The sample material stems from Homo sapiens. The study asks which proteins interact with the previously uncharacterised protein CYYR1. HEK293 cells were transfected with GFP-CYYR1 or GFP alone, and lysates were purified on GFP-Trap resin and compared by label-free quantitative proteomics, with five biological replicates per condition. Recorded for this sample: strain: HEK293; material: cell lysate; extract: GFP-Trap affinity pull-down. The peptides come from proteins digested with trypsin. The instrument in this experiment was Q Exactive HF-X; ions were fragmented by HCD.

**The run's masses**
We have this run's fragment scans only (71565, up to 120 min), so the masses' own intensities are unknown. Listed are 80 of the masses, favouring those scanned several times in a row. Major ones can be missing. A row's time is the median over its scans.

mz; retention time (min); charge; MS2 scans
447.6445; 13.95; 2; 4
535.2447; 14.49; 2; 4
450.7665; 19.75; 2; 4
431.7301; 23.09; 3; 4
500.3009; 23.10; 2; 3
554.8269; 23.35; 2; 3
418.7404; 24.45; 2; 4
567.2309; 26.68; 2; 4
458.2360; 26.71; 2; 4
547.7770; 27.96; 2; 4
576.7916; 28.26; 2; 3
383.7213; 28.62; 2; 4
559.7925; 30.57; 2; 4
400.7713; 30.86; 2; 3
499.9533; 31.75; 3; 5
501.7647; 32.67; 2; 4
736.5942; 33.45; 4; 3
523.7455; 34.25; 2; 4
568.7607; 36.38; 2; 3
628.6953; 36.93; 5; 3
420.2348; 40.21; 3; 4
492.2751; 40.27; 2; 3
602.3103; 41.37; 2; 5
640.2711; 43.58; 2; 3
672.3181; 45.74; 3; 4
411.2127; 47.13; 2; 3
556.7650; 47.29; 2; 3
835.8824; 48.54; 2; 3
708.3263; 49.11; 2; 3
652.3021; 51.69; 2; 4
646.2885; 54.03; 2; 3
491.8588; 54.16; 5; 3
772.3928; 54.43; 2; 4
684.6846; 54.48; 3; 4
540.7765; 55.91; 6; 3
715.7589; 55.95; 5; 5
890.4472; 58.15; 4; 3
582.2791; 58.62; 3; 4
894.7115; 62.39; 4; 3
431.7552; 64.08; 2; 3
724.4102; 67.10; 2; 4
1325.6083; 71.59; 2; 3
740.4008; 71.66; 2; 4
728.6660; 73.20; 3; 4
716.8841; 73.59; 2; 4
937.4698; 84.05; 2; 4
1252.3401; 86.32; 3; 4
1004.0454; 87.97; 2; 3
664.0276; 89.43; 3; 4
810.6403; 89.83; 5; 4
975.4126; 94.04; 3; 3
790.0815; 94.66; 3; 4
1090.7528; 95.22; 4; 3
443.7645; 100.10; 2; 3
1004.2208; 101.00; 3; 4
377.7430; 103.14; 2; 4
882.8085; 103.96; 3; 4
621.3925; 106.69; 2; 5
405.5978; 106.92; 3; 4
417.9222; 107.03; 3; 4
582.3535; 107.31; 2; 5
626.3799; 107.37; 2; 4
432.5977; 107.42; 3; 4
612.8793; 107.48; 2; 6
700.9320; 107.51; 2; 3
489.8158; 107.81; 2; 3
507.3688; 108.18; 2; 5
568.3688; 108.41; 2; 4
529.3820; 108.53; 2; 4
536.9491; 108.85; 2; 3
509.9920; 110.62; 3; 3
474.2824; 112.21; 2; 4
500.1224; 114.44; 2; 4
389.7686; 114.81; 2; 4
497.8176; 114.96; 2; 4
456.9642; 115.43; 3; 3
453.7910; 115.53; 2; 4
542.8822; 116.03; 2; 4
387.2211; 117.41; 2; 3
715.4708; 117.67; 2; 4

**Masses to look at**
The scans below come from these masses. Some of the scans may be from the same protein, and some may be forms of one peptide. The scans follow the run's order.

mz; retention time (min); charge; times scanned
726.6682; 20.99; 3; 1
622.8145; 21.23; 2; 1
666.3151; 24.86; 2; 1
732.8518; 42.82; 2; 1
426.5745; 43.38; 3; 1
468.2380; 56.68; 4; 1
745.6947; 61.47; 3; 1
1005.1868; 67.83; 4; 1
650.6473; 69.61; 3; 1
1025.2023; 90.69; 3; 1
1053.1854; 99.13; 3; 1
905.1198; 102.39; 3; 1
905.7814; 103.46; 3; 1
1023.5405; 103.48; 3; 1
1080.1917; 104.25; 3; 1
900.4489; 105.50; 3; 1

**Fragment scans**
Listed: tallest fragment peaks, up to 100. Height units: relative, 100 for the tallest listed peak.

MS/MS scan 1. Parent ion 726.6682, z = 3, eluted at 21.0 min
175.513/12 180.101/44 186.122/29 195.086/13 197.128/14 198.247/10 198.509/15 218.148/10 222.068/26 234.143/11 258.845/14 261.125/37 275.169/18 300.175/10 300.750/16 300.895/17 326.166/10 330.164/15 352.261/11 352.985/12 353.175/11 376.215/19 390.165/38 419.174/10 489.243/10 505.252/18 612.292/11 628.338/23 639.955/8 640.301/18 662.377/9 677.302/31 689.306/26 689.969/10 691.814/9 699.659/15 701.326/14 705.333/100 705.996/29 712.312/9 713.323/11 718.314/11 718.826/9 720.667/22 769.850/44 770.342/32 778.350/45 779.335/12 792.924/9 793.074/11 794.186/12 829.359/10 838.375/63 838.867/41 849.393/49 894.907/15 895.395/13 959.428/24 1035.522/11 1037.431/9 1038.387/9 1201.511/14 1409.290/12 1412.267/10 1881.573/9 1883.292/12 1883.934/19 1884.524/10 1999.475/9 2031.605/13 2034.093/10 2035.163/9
Peptide: LM(ox)ELHGEGSSSGKATGDETGAK
Confidence: 0.99
From: Small ribosomal subunit protein eS1 (RPS3A, P61247)
Fragment ions: y4-NH3^2+ (180.10), b2-CH4SO (197.13), y2 (218.15), b2 (261.13), y3 (275.17), b3-CH4SO (326.17), y4 (376.22), b3 (390.17), y10^2+ (489.24), y5 (505.25), y20^3+ (639.96), b5 (640.30), y7 (677.30), b14-H2O^2+ (691.81), p-CH4SO^3+ (705.33), p-H2O^3+ (720.67), y17^2+ (769.85), y8 (778.35), y18-H2O^2+ (829.36), y18^2+ (838.38), y9 (849.39), y19^2+ (894.91), y20^2+ (959.43), b12 (1201.51)

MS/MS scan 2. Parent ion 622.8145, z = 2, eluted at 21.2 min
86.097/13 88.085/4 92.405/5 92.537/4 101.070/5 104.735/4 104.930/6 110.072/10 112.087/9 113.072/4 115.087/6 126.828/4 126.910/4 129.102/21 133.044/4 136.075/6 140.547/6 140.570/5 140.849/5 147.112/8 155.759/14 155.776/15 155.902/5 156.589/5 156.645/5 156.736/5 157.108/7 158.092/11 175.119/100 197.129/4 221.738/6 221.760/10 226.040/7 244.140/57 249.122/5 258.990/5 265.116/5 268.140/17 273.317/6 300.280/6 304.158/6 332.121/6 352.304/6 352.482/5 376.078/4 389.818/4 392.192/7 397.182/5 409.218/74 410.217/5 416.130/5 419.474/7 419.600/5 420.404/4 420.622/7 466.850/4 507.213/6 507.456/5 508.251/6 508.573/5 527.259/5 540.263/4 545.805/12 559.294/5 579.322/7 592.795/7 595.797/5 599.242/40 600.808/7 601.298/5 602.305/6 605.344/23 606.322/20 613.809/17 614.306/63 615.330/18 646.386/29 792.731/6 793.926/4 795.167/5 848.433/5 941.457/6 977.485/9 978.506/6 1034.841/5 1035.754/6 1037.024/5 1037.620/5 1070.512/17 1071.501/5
Peptide: (pyro)-QRESDITKER
Confidence: 0.99
From: T-complex protein 1 subunit alpha (TCP1, P17987)
Fragment ions: imm L/I (86.10), imm Q (101.07), imm R-NH3 (112.09), y1-H2O (157.11), y1-NH3 (158.09), y1 (175.12), b2 (268.14), y2 (304.16), b3 (397.18), b5 (599.24), p-H2O^2+ (613.81), p-NH3^2+ (614.31), y5 (646.39), y7 (848.43), b8 (941.46), y8 (977.49), b9 (1070.51)

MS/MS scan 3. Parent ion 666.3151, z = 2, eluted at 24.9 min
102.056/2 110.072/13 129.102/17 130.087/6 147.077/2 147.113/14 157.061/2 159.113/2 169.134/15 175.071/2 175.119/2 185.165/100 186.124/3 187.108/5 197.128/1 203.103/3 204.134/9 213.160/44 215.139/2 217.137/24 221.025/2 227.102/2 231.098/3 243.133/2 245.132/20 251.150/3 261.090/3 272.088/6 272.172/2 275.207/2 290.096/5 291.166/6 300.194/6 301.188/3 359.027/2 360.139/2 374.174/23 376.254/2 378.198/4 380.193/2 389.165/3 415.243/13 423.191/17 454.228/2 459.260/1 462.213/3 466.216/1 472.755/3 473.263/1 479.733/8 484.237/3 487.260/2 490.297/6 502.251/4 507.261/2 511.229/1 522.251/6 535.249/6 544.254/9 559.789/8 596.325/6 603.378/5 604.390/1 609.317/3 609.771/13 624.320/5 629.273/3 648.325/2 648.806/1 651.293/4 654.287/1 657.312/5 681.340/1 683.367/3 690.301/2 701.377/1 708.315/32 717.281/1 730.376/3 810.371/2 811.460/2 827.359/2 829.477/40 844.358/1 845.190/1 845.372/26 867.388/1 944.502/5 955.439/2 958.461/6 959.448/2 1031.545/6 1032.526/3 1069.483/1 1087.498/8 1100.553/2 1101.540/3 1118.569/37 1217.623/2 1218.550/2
Peptide: LMELHGEGSSSGK
Confidence: 0.99
From: Small ribosomal subunit protein eS1 (RPS3A, P61247)
Fragment ions: imm E (102.06), imm H (110.07), y1-H2O (129.10), y1-NH3 (130.09), y1 (147.11), y2-H2O (186.12), y2-NH3 (187.11), y2 (204.13), a2 (217.14), b2 (245.13), y3 (291.17), b3 (374.17), y4 (378.20), internal-ELH (380.19), y9^2+ (423.19), a4 (459.26), y10^2+ (479.73), b4 (487.26), internal-MELH (511.23), y6 (522.25), y11-H2O^2+ (535.25), y11^2+ (544.25), a5 (596.33), y12^2+ (609.77), b5 (624.32), y7 (651.29), p-H2O^2+ (657.31), b6 (681.34), y8-H2O (690.30), y8 (708.32), y9-H2O (827.36), y9 (845.37), y10 (958.46), y11-H2O (1069.48), y11 (1087.50), y12 (1218.55)

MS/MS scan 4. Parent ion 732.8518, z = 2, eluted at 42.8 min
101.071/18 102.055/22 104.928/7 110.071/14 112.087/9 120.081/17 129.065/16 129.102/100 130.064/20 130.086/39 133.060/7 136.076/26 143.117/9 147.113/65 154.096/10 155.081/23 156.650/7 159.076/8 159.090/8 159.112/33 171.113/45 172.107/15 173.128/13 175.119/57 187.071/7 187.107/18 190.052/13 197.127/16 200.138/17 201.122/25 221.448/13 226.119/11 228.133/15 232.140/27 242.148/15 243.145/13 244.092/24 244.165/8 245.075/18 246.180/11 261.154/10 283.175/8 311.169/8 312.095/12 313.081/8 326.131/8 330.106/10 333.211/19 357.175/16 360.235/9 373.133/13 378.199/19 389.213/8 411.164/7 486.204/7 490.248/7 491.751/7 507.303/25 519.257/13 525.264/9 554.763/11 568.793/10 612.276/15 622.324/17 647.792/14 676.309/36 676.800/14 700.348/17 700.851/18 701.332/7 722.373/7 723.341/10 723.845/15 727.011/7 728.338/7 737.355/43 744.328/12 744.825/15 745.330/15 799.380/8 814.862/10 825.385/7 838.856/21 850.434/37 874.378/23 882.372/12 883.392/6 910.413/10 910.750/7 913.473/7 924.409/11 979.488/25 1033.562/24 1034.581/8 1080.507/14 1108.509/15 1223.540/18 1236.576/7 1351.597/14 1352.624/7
Peptide: IGADEEIDDFKGR
Confidence: 0.99
From: Peptidyl-prolyl cis-trans isomerase-like 4 (PPIL4, Q8WUA2)
Fragment ions: imm E (102.06), imm R-NH3 (112.09), imm F (120.08), a2 (143.12), b2 (171.11), y1 (175.12), y2 (232.14), b3 (242.15), internal-GAD (244.09), b4 (357.18), y3 (360.24), internal-GADE (373.13), y8^2+ (490.25), y4 (507.30), y9^2+ (554.76), y10^2+ (612.28), y5 (622.32), y11^2+ (647.79), y12^2+ (676.31), a7 (700.35), p-H2O^2+ (723.85), b7 (728.34), y6 (737.36), y7 (850.43), y8 (979.49), y9 (1108.51), y10 (1223.54), y12 (1351.60)

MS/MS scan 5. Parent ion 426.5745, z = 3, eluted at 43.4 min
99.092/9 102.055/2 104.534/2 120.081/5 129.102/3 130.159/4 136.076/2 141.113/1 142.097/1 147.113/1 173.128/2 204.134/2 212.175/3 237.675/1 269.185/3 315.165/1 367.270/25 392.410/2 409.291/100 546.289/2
Peptide: FKLITEDVQGK
Confidence: 0.90
From: Small ribosomal subunit protein eS1 (RPS3A, P61247)
Fragment ions: imm E (102.06), imm F (120.08), y1-H2O (129.10), y1 (147.11), y2 (204.13), y3-NH3 (315.17), y5 (546.29)

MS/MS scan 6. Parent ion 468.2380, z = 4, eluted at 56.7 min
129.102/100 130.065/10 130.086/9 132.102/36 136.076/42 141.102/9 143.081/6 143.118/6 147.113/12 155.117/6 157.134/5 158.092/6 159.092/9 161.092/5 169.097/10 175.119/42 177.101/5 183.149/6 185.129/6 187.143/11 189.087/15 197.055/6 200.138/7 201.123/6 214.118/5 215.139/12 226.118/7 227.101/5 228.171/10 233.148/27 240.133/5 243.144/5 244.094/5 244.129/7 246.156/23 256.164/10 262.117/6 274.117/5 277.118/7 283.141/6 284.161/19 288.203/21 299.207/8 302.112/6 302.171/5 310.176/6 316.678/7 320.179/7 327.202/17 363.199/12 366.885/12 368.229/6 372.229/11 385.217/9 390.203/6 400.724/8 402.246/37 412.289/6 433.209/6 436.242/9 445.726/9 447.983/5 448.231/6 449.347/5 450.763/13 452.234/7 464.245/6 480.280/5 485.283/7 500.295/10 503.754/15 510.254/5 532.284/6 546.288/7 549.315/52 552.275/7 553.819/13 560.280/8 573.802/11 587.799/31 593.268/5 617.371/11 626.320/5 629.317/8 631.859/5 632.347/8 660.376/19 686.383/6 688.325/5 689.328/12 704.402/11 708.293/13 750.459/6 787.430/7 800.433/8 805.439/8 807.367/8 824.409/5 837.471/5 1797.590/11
Peptide: KDWYDVKAPAM(ox)FNIR
Confidence: 0.99
From: Small ribosomal subunit protein eS1 (RPS3A, P61247)
Fragment ions: imm Y (136.08), y1-NH3 (158.09), imm W (159.09), y1 (175.12), b2-H2O (226.12), b2-NH3 (227.10), internal-APA (240.13), b2 (244.13), y2 (288.20), internal-VKA (299.21), internal-KAPA (368.23), y3-NH3 (385.22), y3 (402.25), b8^2+ (503.75), y9^2+ (532.28), y4 (549.32), b9^2+ (552.28), b10^2+ (587.80), b4 (593.27), y5-CH4SO (632.35), b5 (708.29), b6 (807.37)

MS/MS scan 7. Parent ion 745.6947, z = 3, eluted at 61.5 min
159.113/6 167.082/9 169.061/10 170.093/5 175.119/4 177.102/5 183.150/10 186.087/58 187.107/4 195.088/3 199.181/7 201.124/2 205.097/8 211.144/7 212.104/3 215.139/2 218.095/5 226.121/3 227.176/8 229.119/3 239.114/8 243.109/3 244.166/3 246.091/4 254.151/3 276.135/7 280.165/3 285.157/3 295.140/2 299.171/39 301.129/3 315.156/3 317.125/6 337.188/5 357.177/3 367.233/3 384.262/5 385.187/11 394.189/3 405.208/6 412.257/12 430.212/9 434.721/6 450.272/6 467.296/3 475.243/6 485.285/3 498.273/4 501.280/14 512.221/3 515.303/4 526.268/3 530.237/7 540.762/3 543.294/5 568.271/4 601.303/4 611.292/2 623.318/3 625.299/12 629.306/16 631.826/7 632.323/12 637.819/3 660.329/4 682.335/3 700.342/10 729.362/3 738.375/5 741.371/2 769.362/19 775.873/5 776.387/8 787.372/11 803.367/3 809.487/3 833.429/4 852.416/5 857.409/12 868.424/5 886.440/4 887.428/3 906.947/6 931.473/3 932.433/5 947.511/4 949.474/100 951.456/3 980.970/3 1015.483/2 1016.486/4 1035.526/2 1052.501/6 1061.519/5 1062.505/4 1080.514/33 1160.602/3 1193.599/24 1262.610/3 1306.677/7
Peptide: GFAFVYFENVDDAKEAKER
Confidence: 0.90
From: Transformer-2 protein homolog beta (TRA2B, P62995)
Fragment ions: y1 (175.12), a2 (177.10), b2 (205.10), b3 (276.14), y4-H2O (485.29), y11-NH3^2+ (629.31), y11^2+ (637.82), y13^2+ (775.87), y14^2+ (857.41), y15^2+ (906.95), y9 (1061.52), y18-H2O^2+ (1080.51), y10 (1160.60)
Looks chimeric with: GQILMPNIGYGSNK, charge 2, m/z 746.39; its peaks: b2 (186.09), b3 (299.17), y4 (405.21), b4 (412.26), b5 (543.29), y5 (568.27), y7 (738.38), y8 (852.42), y9 (949.47), y11 (1193.60), y12 (1306.68)

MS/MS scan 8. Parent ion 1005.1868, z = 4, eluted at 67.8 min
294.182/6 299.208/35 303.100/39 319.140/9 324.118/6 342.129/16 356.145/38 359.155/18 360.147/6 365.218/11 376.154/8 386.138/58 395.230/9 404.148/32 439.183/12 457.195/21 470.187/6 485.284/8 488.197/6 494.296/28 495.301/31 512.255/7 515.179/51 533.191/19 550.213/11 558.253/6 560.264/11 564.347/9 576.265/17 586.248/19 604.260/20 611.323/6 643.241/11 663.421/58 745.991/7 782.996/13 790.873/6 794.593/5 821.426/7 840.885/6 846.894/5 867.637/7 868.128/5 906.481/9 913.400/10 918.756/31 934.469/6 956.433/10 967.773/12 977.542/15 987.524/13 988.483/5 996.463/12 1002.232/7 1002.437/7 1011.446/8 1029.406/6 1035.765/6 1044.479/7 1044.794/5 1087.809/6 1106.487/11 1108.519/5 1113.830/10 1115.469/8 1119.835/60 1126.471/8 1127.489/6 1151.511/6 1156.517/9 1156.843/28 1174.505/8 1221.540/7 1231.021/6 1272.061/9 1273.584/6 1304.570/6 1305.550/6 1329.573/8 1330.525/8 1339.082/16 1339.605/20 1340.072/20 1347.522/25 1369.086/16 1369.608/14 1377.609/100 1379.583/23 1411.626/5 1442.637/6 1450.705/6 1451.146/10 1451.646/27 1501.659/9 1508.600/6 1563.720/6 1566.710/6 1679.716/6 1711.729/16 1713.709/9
Peptide: (ac)-METEQPEETFPNTETNGEFGKRPAEDMEEEQAFK
Confidence: 0.90
From: Heterogeneous nuclear ribonucleoprotein K (HNRNPK, P61978)
Fragment ions: y2 (294.18), b2 (303.10), internal-PEE (356.15), internal-TEQ (359.16), y3 (365.22), a3 (376.15), b3-H2O (386.14), b3 (404.15), internal-PEET (457.20), internal-ETEQ (488.20), b4-H2O (515.18), b4 (533.19), internal-PEETF (604.26), b5-H2O (643.24), y24^3+ (918.76), y16^2+ (956.43), y25^3+ (967.77), y8 (1011.45), y27^3+ (1044.48), y19^2+ (1106.49), y29^3+ (1119.84), y9 (1126.47), y21^2+ (1221.54), y22^2+ (1272.06), y24-NH3^2+ (1369.09), y24^2+ (1377.61), y25-NH3^2+ (1442.64), y25^2+ (1451.15), y25^2+ isotope (1451.65), y26^2+ (1501.66)

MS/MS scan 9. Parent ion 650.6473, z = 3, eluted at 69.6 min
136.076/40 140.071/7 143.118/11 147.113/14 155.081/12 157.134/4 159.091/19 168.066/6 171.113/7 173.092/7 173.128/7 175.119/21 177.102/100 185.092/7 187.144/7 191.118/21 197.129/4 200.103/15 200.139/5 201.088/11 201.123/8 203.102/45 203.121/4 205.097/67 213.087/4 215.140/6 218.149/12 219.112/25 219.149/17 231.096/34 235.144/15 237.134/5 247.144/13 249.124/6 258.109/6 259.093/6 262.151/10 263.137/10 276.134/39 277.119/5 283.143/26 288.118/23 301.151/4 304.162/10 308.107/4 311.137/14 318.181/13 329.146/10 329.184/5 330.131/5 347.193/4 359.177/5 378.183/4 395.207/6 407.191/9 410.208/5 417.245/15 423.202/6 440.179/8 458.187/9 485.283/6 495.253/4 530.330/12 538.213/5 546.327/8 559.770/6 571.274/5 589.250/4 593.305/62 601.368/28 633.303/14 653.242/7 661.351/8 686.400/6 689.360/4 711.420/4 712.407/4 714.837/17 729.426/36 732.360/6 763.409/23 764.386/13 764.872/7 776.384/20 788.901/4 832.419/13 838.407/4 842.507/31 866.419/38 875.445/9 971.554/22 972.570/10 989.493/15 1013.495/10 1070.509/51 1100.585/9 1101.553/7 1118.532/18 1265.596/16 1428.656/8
Compared with scan 7, this peptide measures about 285.14 Da lighter. The peaks in common include scan 7's b2 and b3. Shifted by that mass, divided by the ion's charge: scan 7's y9 to 776.38 (y7 here), y10 to 875.45 (y8 here), y11^2+ to 495.25 (y9^2+ here), y13^2+ to 633.30 (y11^2+ here), y14^2+ to 714.84 (y12^2+ here).
Peptide: GFAFVYFENVDDAKEAK
Confidence: 0.99
From: Transformer-2 protein homolog beta (TRA2B, P62995)
Fragment ions: imm Y (136.08), y1 (147.11), a2 (177.10), y2-H2O (200.14), y2-NH3 (201.12), b2 (205.10), y2 (218.15), b3 (276.13), internal-AFV (318.18), y3-H2O (329.18), internal-VDD (330.13), y3 (347.19), a4 (395.21), internal-FVY (410.21), b4 (423.20), internal-YFE (440.18), y9^2+ (495.25), y5 (546.33), y10^2+ (559.77), y11^2+ (633.30), y6 (661.35), y12^2+ (714.84), y7 (776.38), y8 (875.45), y9 (989.49), y10 (1118.53), y11 (1265.60), y12 (1428.66)
Looks chimeric with: AGAEELQALLER, charge 2, m/z 650.35; its peaks: y1 (175.12), b3 (200.10), y2 (304.16), b4 (329.15), y3 (417.25), b5 (458.19), y4 (530.33), b6 (571.27), y5 (601.37), y6 (729.43), y7 (842.51), y8 (971.55)

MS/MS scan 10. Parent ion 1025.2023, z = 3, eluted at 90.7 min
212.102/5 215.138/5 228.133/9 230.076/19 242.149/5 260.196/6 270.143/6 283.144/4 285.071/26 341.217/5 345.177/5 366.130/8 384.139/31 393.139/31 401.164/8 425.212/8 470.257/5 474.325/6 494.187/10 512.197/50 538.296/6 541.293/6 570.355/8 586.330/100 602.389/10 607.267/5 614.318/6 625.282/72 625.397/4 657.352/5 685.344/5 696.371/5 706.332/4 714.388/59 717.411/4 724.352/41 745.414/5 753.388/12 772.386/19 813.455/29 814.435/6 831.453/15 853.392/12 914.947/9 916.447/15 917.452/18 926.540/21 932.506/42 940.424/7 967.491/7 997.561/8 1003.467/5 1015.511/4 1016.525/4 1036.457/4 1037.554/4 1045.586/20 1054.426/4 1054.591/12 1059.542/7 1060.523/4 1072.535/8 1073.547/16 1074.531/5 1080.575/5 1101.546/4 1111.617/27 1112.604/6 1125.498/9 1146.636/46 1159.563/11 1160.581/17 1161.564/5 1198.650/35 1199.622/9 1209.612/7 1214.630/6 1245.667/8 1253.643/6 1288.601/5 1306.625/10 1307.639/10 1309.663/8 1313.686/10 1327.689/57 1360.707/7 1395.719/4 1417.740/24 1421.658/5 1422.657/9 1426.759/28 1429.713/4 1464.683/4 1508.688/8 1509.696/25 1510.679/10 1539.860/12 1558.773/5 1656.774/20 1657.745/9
Peptide: SSLGPVGLDKM(ox)LVDDIGDVTITNDGATILK
Confidence: 0.99
From: T-complex protein 1 subunit alpha (TCP1, P17987)
Fragment ions: y2 (260.20), b3-H2O (270.14), b4 (345.18), internal-DDIG (401.16), y4 (474.33), b6 (541.29), y6 (602.39), b13^2+ (657.35), y7 (717.41), b15^2+ (772.39), y8-H2O (813.46), y8-NH3 (814.44), y8 (831.45), b18^2+ (914.95), y9 (932.51), b11-CH4SO (1037.55), y10 (1045.59), y20^2+ (1060.52), b11 (1101.55), y11 (1146.64), b12 (1214.63), b13 (1313.69), y13 (1360.71), y14 (1417.74)

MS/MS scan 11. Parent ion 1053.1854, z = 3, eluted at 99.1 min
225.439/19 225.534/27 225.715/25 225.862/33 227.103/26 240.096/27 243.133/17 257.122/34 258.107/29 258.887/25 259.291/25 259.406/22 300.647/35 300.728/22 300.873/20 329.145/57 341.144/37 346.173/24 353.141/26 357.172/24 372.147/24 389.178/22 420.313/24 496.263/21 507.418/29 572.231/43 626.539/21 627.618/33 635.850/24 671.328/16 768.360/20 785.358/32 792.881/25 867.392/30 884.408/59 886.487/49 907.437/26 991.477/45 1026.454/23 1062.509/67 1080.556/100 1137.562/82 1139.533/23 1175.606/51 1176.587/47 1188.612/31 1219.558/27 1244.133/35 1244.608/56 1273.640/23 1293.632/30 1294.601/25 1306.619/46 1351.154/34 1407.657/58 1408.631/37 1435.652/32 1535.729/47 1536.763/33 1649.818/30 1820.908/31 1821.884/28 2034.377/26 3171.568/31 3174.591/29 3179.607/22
Peptide: AEQQDVNVNPEITALQTMLAECQENLKK
Confidence: 0.90
From: Centrosomal protein of 44 kDa (CEP44, Q9C0F1)
Fragment ions: b3 (329.15), internal-NPE (341.14), internal-QQD (372.15), b5 (572.23), b7 (785.36), b8-NH3 (867.39), b8 (884.41), y8 (991.48), y9 (1062.51), y19^2+ (1080.56), y20^2+ (1137.56), y10 (1175.61), y22^2+ (1244.13), y24^2+ (1351.15), y13 (1535.73), y16 (1820.91)

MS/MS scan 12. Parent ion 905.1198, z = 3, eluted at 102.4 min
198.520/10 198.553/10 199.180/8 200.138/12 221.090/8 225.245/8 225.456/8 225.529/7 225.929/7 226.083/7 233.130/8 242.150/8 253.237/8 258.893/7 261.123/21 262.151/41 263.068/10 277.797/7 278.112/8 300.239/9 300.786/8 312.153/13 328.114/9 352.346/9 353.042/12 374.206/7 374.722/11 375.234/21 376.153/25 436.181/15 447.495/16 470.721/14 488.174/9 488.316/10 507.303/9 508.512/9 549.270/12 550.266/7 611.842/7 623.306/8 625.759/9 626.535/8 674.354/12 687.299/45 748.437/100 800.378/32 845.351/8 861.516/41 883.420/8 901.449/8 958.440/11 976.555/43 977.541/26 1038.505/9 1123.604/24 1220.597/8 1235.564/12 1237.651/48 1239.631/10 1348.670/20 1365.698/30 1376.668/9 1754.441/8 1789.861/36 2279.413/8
Peptide: IM(ox)DPDVITGYNIQNFDLPYLISR
Confidence: 0.99
From: DNA polymerase delta catalytic subunit (POLD1, P28340)
Fragment ions: internal-GY (221.09), a2 (233.13), internal-IQ (242.15), b2 (261.12), y2 (262.15), internal-M(ox)D (263.07), internal-YN (278.11), b3-CH4SO (312.15), internal-DPD (328.11), internal-LPY (374.21), y6^2+ (374.72), y3 (375.23), b3 (376.15), internal-TGYN (436.18), y4 (488.32), b6-CH4SO (623.31), y11-H2O^2+ (674.35), b6 (687.30), y6 (748.44), b7 (800.38), y7 (861.52), b8-H2O (883.42), b8 (901.45), b9 (958.44), y8 (976.56), y9 (1123.60), b11 (1235.56), y10 (1237.65), b12 (1348.67), y11 (1365.70)

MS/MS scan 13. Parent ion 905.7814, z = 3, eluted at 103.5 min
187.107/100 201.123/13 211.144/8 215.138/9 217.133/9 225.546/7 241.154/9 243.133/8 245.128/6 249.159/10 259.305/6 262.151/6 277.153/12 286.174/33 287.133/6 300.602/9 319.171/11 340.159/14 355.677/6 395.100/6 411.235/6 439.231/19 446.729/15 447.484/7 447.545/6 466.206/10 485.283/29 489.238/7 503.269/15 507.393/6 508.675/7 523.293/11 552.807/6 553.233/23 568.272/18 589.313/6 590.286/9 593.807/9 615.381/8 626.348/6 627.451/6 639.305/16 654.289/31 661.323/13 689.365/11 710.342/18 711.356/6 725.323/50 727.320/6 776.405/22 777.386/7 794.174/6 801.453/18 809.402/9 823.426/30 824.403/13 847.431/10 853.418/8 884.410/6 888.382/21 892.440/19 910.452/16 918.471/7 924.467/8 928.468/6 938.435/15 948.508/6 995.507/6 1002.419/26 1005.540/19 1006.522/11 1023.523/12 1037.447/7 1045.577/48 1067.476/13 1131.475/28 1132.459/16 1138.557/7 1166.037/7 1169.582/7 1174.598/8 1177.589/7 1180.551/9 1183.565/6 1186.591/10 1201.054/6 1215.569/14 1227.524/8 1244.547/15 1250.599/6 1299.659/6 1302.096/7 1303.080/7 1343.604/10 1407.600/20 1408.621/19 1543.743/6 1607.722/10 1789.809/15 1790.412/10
Peptide: SVVPGGGAVEAALSIYLENYATSM(ox)GSR
Confidence: 0.99
From: T-complex protein 1 subunit alpha (TCP1, P17987)
Fragment ions: b2 (187.11), y2-NH3 (245.13), y2 (262.15), b3 (286.17), y3 (319.17), internal-PGGGA (340.16), y4 (466.21), y5-CH4SO (489.24), y5 (553.23), y6-CH4SO (590.29), y6 (654.29), y7-CH4SO (661.32), y7 (725.32), y8 (888.38), b11 (924.47), b12 (995.51), y9 (1002.42), y10 (1131.48), y22^2+ (1138.56), y11-CH4SO (1180.55), y24^2+ (1215.57), y11-NH3 (1227.52), y11 (1244.55), y12 (1407.60), y14 (1607.72)

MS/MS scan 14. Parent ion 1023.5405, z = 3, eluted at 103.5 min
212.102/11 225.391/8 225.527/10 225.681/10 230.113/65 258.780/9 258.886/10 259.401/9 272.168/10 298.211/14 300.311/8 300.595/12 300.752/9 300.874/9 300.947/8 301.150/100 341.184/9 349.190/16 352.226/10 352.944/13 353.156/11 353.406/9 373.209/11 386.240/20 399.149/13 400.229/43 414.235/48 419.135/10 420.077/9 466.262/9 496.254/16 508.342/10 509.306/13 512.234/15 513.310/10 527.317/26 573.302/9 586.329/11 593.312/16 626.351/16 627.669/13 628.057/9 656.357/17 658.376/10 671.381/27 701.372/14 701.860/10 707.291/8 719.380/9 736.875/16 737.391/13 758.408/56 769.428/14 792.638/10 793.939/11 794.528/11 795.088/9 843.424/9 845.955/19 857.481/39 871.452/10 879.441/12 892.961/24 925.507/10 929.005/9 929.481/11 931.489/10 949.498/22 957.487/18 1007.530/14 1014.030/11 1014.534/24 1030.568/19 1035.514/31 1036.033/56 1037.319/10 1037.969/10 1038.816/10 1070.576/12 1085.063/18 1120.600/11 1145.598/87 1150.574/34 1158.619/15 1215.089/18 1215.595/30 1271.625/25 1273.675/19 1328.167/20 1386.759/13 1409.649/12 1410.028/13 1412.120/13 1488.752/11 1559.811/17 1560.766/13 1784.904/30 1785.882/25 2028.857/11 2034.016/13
Peptide: TQAILLEMVGDLPDADIKPPENVLFVCK
Confidence: 0.99
From: Peptidyl-prolyl cis-trans isomerase-like 4 (PPIL4, Q8WUA2)
Fragment ions: b2-H2O (212.10), b2 (230.11), internal-AIL (298.21), b3 (301.15), y3 (349.19), a4 (386.24), internal-PDAD (399.15), b4 (414.24), y4 (496.25), b5-H2O (509.31), internal-PDADI (512.23), b5 (527.32), y10^2+ (573.30), b7 (769.43), y16^2+ (892.96), y17^2+ (949.50), y19^2+ (1035.51), y20^2+ (1085.06), y10 (1145.60), y21^2+ (1150.57), y22^2+ (1215.09), y22^2+ isotope (1215.60), y23^2+ (1271.63), y11 (1273.68), y24^2+ (1328.17), y12 (1386.76), y16 (1784.90)
Looks chimeric with: RHEGLPGLAVQWGAIGDVGILVETMSTNDTIVSGTLPQR, charge 4, m/z 1022.78; its peaks: y3 (400.23), y4 (513.31), b5 (593.31), y6 (671.38), y7 (758.41), y8 (857.48), b10 (1030.57), y14 (1488.75)

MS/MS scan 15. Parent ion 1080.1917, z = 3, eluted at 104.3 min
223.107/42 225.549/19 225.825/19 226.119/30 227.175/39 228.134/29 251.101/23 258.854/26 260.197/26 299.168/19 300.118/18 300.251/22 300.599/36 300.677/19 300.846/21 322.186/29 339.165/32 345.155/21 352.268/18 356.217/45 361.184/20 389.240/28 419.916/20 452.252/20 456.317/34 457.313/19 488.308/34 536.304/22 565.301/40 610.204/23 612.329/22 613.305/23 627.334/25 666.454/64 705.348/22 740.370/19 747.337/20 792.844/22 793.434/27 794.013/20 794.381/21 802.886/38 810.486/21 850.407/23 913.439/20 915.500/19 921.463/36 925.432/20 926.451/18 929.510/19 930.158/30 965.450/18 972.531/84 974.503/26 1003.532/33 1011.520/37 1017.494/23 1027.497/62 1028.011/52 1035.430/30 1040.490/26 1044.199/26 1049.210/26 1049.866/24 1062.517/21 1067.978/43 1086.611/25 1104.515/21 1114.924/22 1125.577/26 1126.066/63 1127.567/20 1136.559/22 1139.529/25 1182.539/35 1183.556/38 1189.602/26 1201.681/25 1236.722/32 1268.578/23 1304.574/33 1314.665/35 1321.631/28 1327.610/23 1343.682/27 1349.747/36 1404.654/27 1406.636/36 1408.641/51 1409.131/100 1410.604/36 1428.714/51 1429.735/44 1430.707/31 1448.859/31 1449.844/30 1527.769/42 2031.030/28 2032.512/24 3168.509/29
Peptide: SYEDDVEELGLNFTVVNNDLGEAQVVELK
Confidence: 0.90
From: Ubiquitin-protein ligase E3C (UBE3C, Q15386)
Fragment ions: a2 (223.11), b2 (251.10), y2 (260.20), y3 (389.24), y4 (488.31), b5 (610.20), y8 (915.50), y9 (972.53), y12 (1314.67), y13 (1428.71)

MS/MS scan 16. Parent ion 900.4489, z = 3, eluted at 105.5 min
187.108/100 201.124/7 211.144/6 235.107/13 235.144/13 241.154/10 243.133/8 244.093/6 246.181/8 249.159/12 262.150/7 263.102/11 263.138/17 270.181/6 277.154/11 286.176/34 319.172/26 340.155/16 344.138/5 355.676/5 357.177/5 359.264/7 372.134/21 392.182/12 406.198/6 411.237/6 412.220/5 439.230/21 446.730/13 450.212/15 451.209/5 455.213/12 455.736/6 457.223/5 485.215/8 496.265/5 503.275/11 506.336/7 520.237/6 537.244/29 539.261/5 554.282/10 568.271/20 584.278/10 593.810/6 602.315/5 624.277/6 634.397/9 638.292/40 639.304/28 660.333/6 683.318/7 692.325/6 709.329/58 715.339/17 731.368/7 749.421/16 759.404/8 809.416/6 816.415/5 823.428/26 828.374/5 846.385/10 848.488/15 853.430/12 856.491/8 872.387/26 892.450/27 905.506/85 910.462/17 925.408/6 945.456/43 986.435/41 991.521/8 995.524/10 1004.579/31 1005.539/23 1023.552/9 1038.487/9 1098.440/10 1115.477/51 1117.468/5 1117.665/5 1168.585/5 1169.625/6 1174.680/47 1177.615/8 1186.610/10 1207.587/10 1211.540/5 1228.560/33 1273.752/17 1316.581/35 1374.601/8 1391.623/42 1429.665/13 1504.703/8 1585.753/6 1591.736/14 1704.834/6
Relative to scan 13, the neutral mass is about 16.00 Da lighter. Shared peaks include scan 13's b2, b3, y2 and y3. Shifted by that mass: scan 13's y4 to 450.21, y5 to 537.24, y6 to 638.29, y7 to 709.33, y8 to 872.39.
Peptide: SVVPGGGAVEAALSIYLENYATSMGSR
Confidence: 0.99
From: T-complex protein 1 subunit alpha (TCP1, P17987)
Fragment ions: b2 (187.11), y2 (262.15), b3 (286.18), y3 (319.17), internal-LEN (357.18), internal-YLE (406.20), internal-PGGGAV (439.23), y4 (450.21), internal-YLEN (520.24), y5 (537.24), y6 (638.29), y7 (709.33), y8 (872.39), y9 (986.44), y10-NH3 (1098.44), y10 (1115.48), b14-H2O (1177.62), y24^2+ (1207.59), y11-NH3 (1211.54), y11 (1228.56), y12-NH3 (1374.60), y12 (1391.62), y13 (1504.70), y14 (1591.74), y15 (1704.83)

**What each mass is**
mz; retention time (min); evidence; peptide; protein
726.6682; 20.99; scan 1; LM(ox)ELHGEGSSSGKATGDETGAK; RPS3A
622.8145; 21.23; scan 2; (pyro)-QRESDITKER; TCP1
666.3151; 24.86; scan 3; LMELHGEGSSSGK; RPS3A
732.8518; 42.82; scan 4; IGADEEIDDFKGR; PPIL4
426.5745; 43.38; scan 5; FKLITEDVQGK; RPS3A
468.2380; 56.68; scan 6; KDWYDVKAPAM(ox)FNIR; RPS3A
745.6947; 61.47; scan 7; GFAFVYFENVDDAKEAKER; TRA2B
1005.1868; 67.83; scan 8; (ac)-METEQPEETFPNTETNGEFGKRPAEDMEEEQAFK; HNRNPK
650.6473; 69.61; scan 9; GFAFVYFENVDDAKEAK; TRA2B
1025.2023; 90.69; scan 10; SSLGPVGLDKM(ox)LVDDIGDVTITNDGATILK; TCP1
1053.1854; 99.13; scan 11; AEQQDVNVNPEITALQTMLAECQENLKK; CEP44
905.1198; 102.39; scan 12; IM(ox)DPDVITGYNIQNFDLPYLISR; POLD1
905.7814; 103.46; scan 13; SVVPGGGAVEAALSIYLENYATSM(ox)GSR; TCP1
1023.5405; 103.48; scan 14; TQAILLEMVGDLPDADIKPPENVLFVCK; PPIL4
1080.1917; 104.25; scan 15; SYEDDVEELGLNFTVVNNDLGEAQVVELK; UBE3C
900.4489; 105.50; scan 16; SVVPGGGAVEAALSIYLENYATSMGSR; TCP1

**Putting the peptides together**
- Scans 1, 3, 5 and 6: 4 peptides of Small ribosomal subunit protein eS1 (RPS3A, P61247). These scans cover residues 28-42, 84-94 and 228-249 of its 264 residues.
- Scans 2, 10, 13 and 16: 3 peptides of T-complex protein 1 subunit alpha (TCP1, P17987). These scans cover residues 34-63, 265-274 and 407-433 of its 556 residues.
- Scans 4 and 14: 2 peptides of Peptidyl-prolyl cis-trans isomerase-like 4 (PPIL4, Q8WUA2). These scans cover residues 191-203 and 219-246 of its 492 residues.
- Scans 7 and 9: 2 peptides of Transformer-2 protein homolog beta (TRA2B, P62995). These scans cover residues 160-178 of its 288 residues.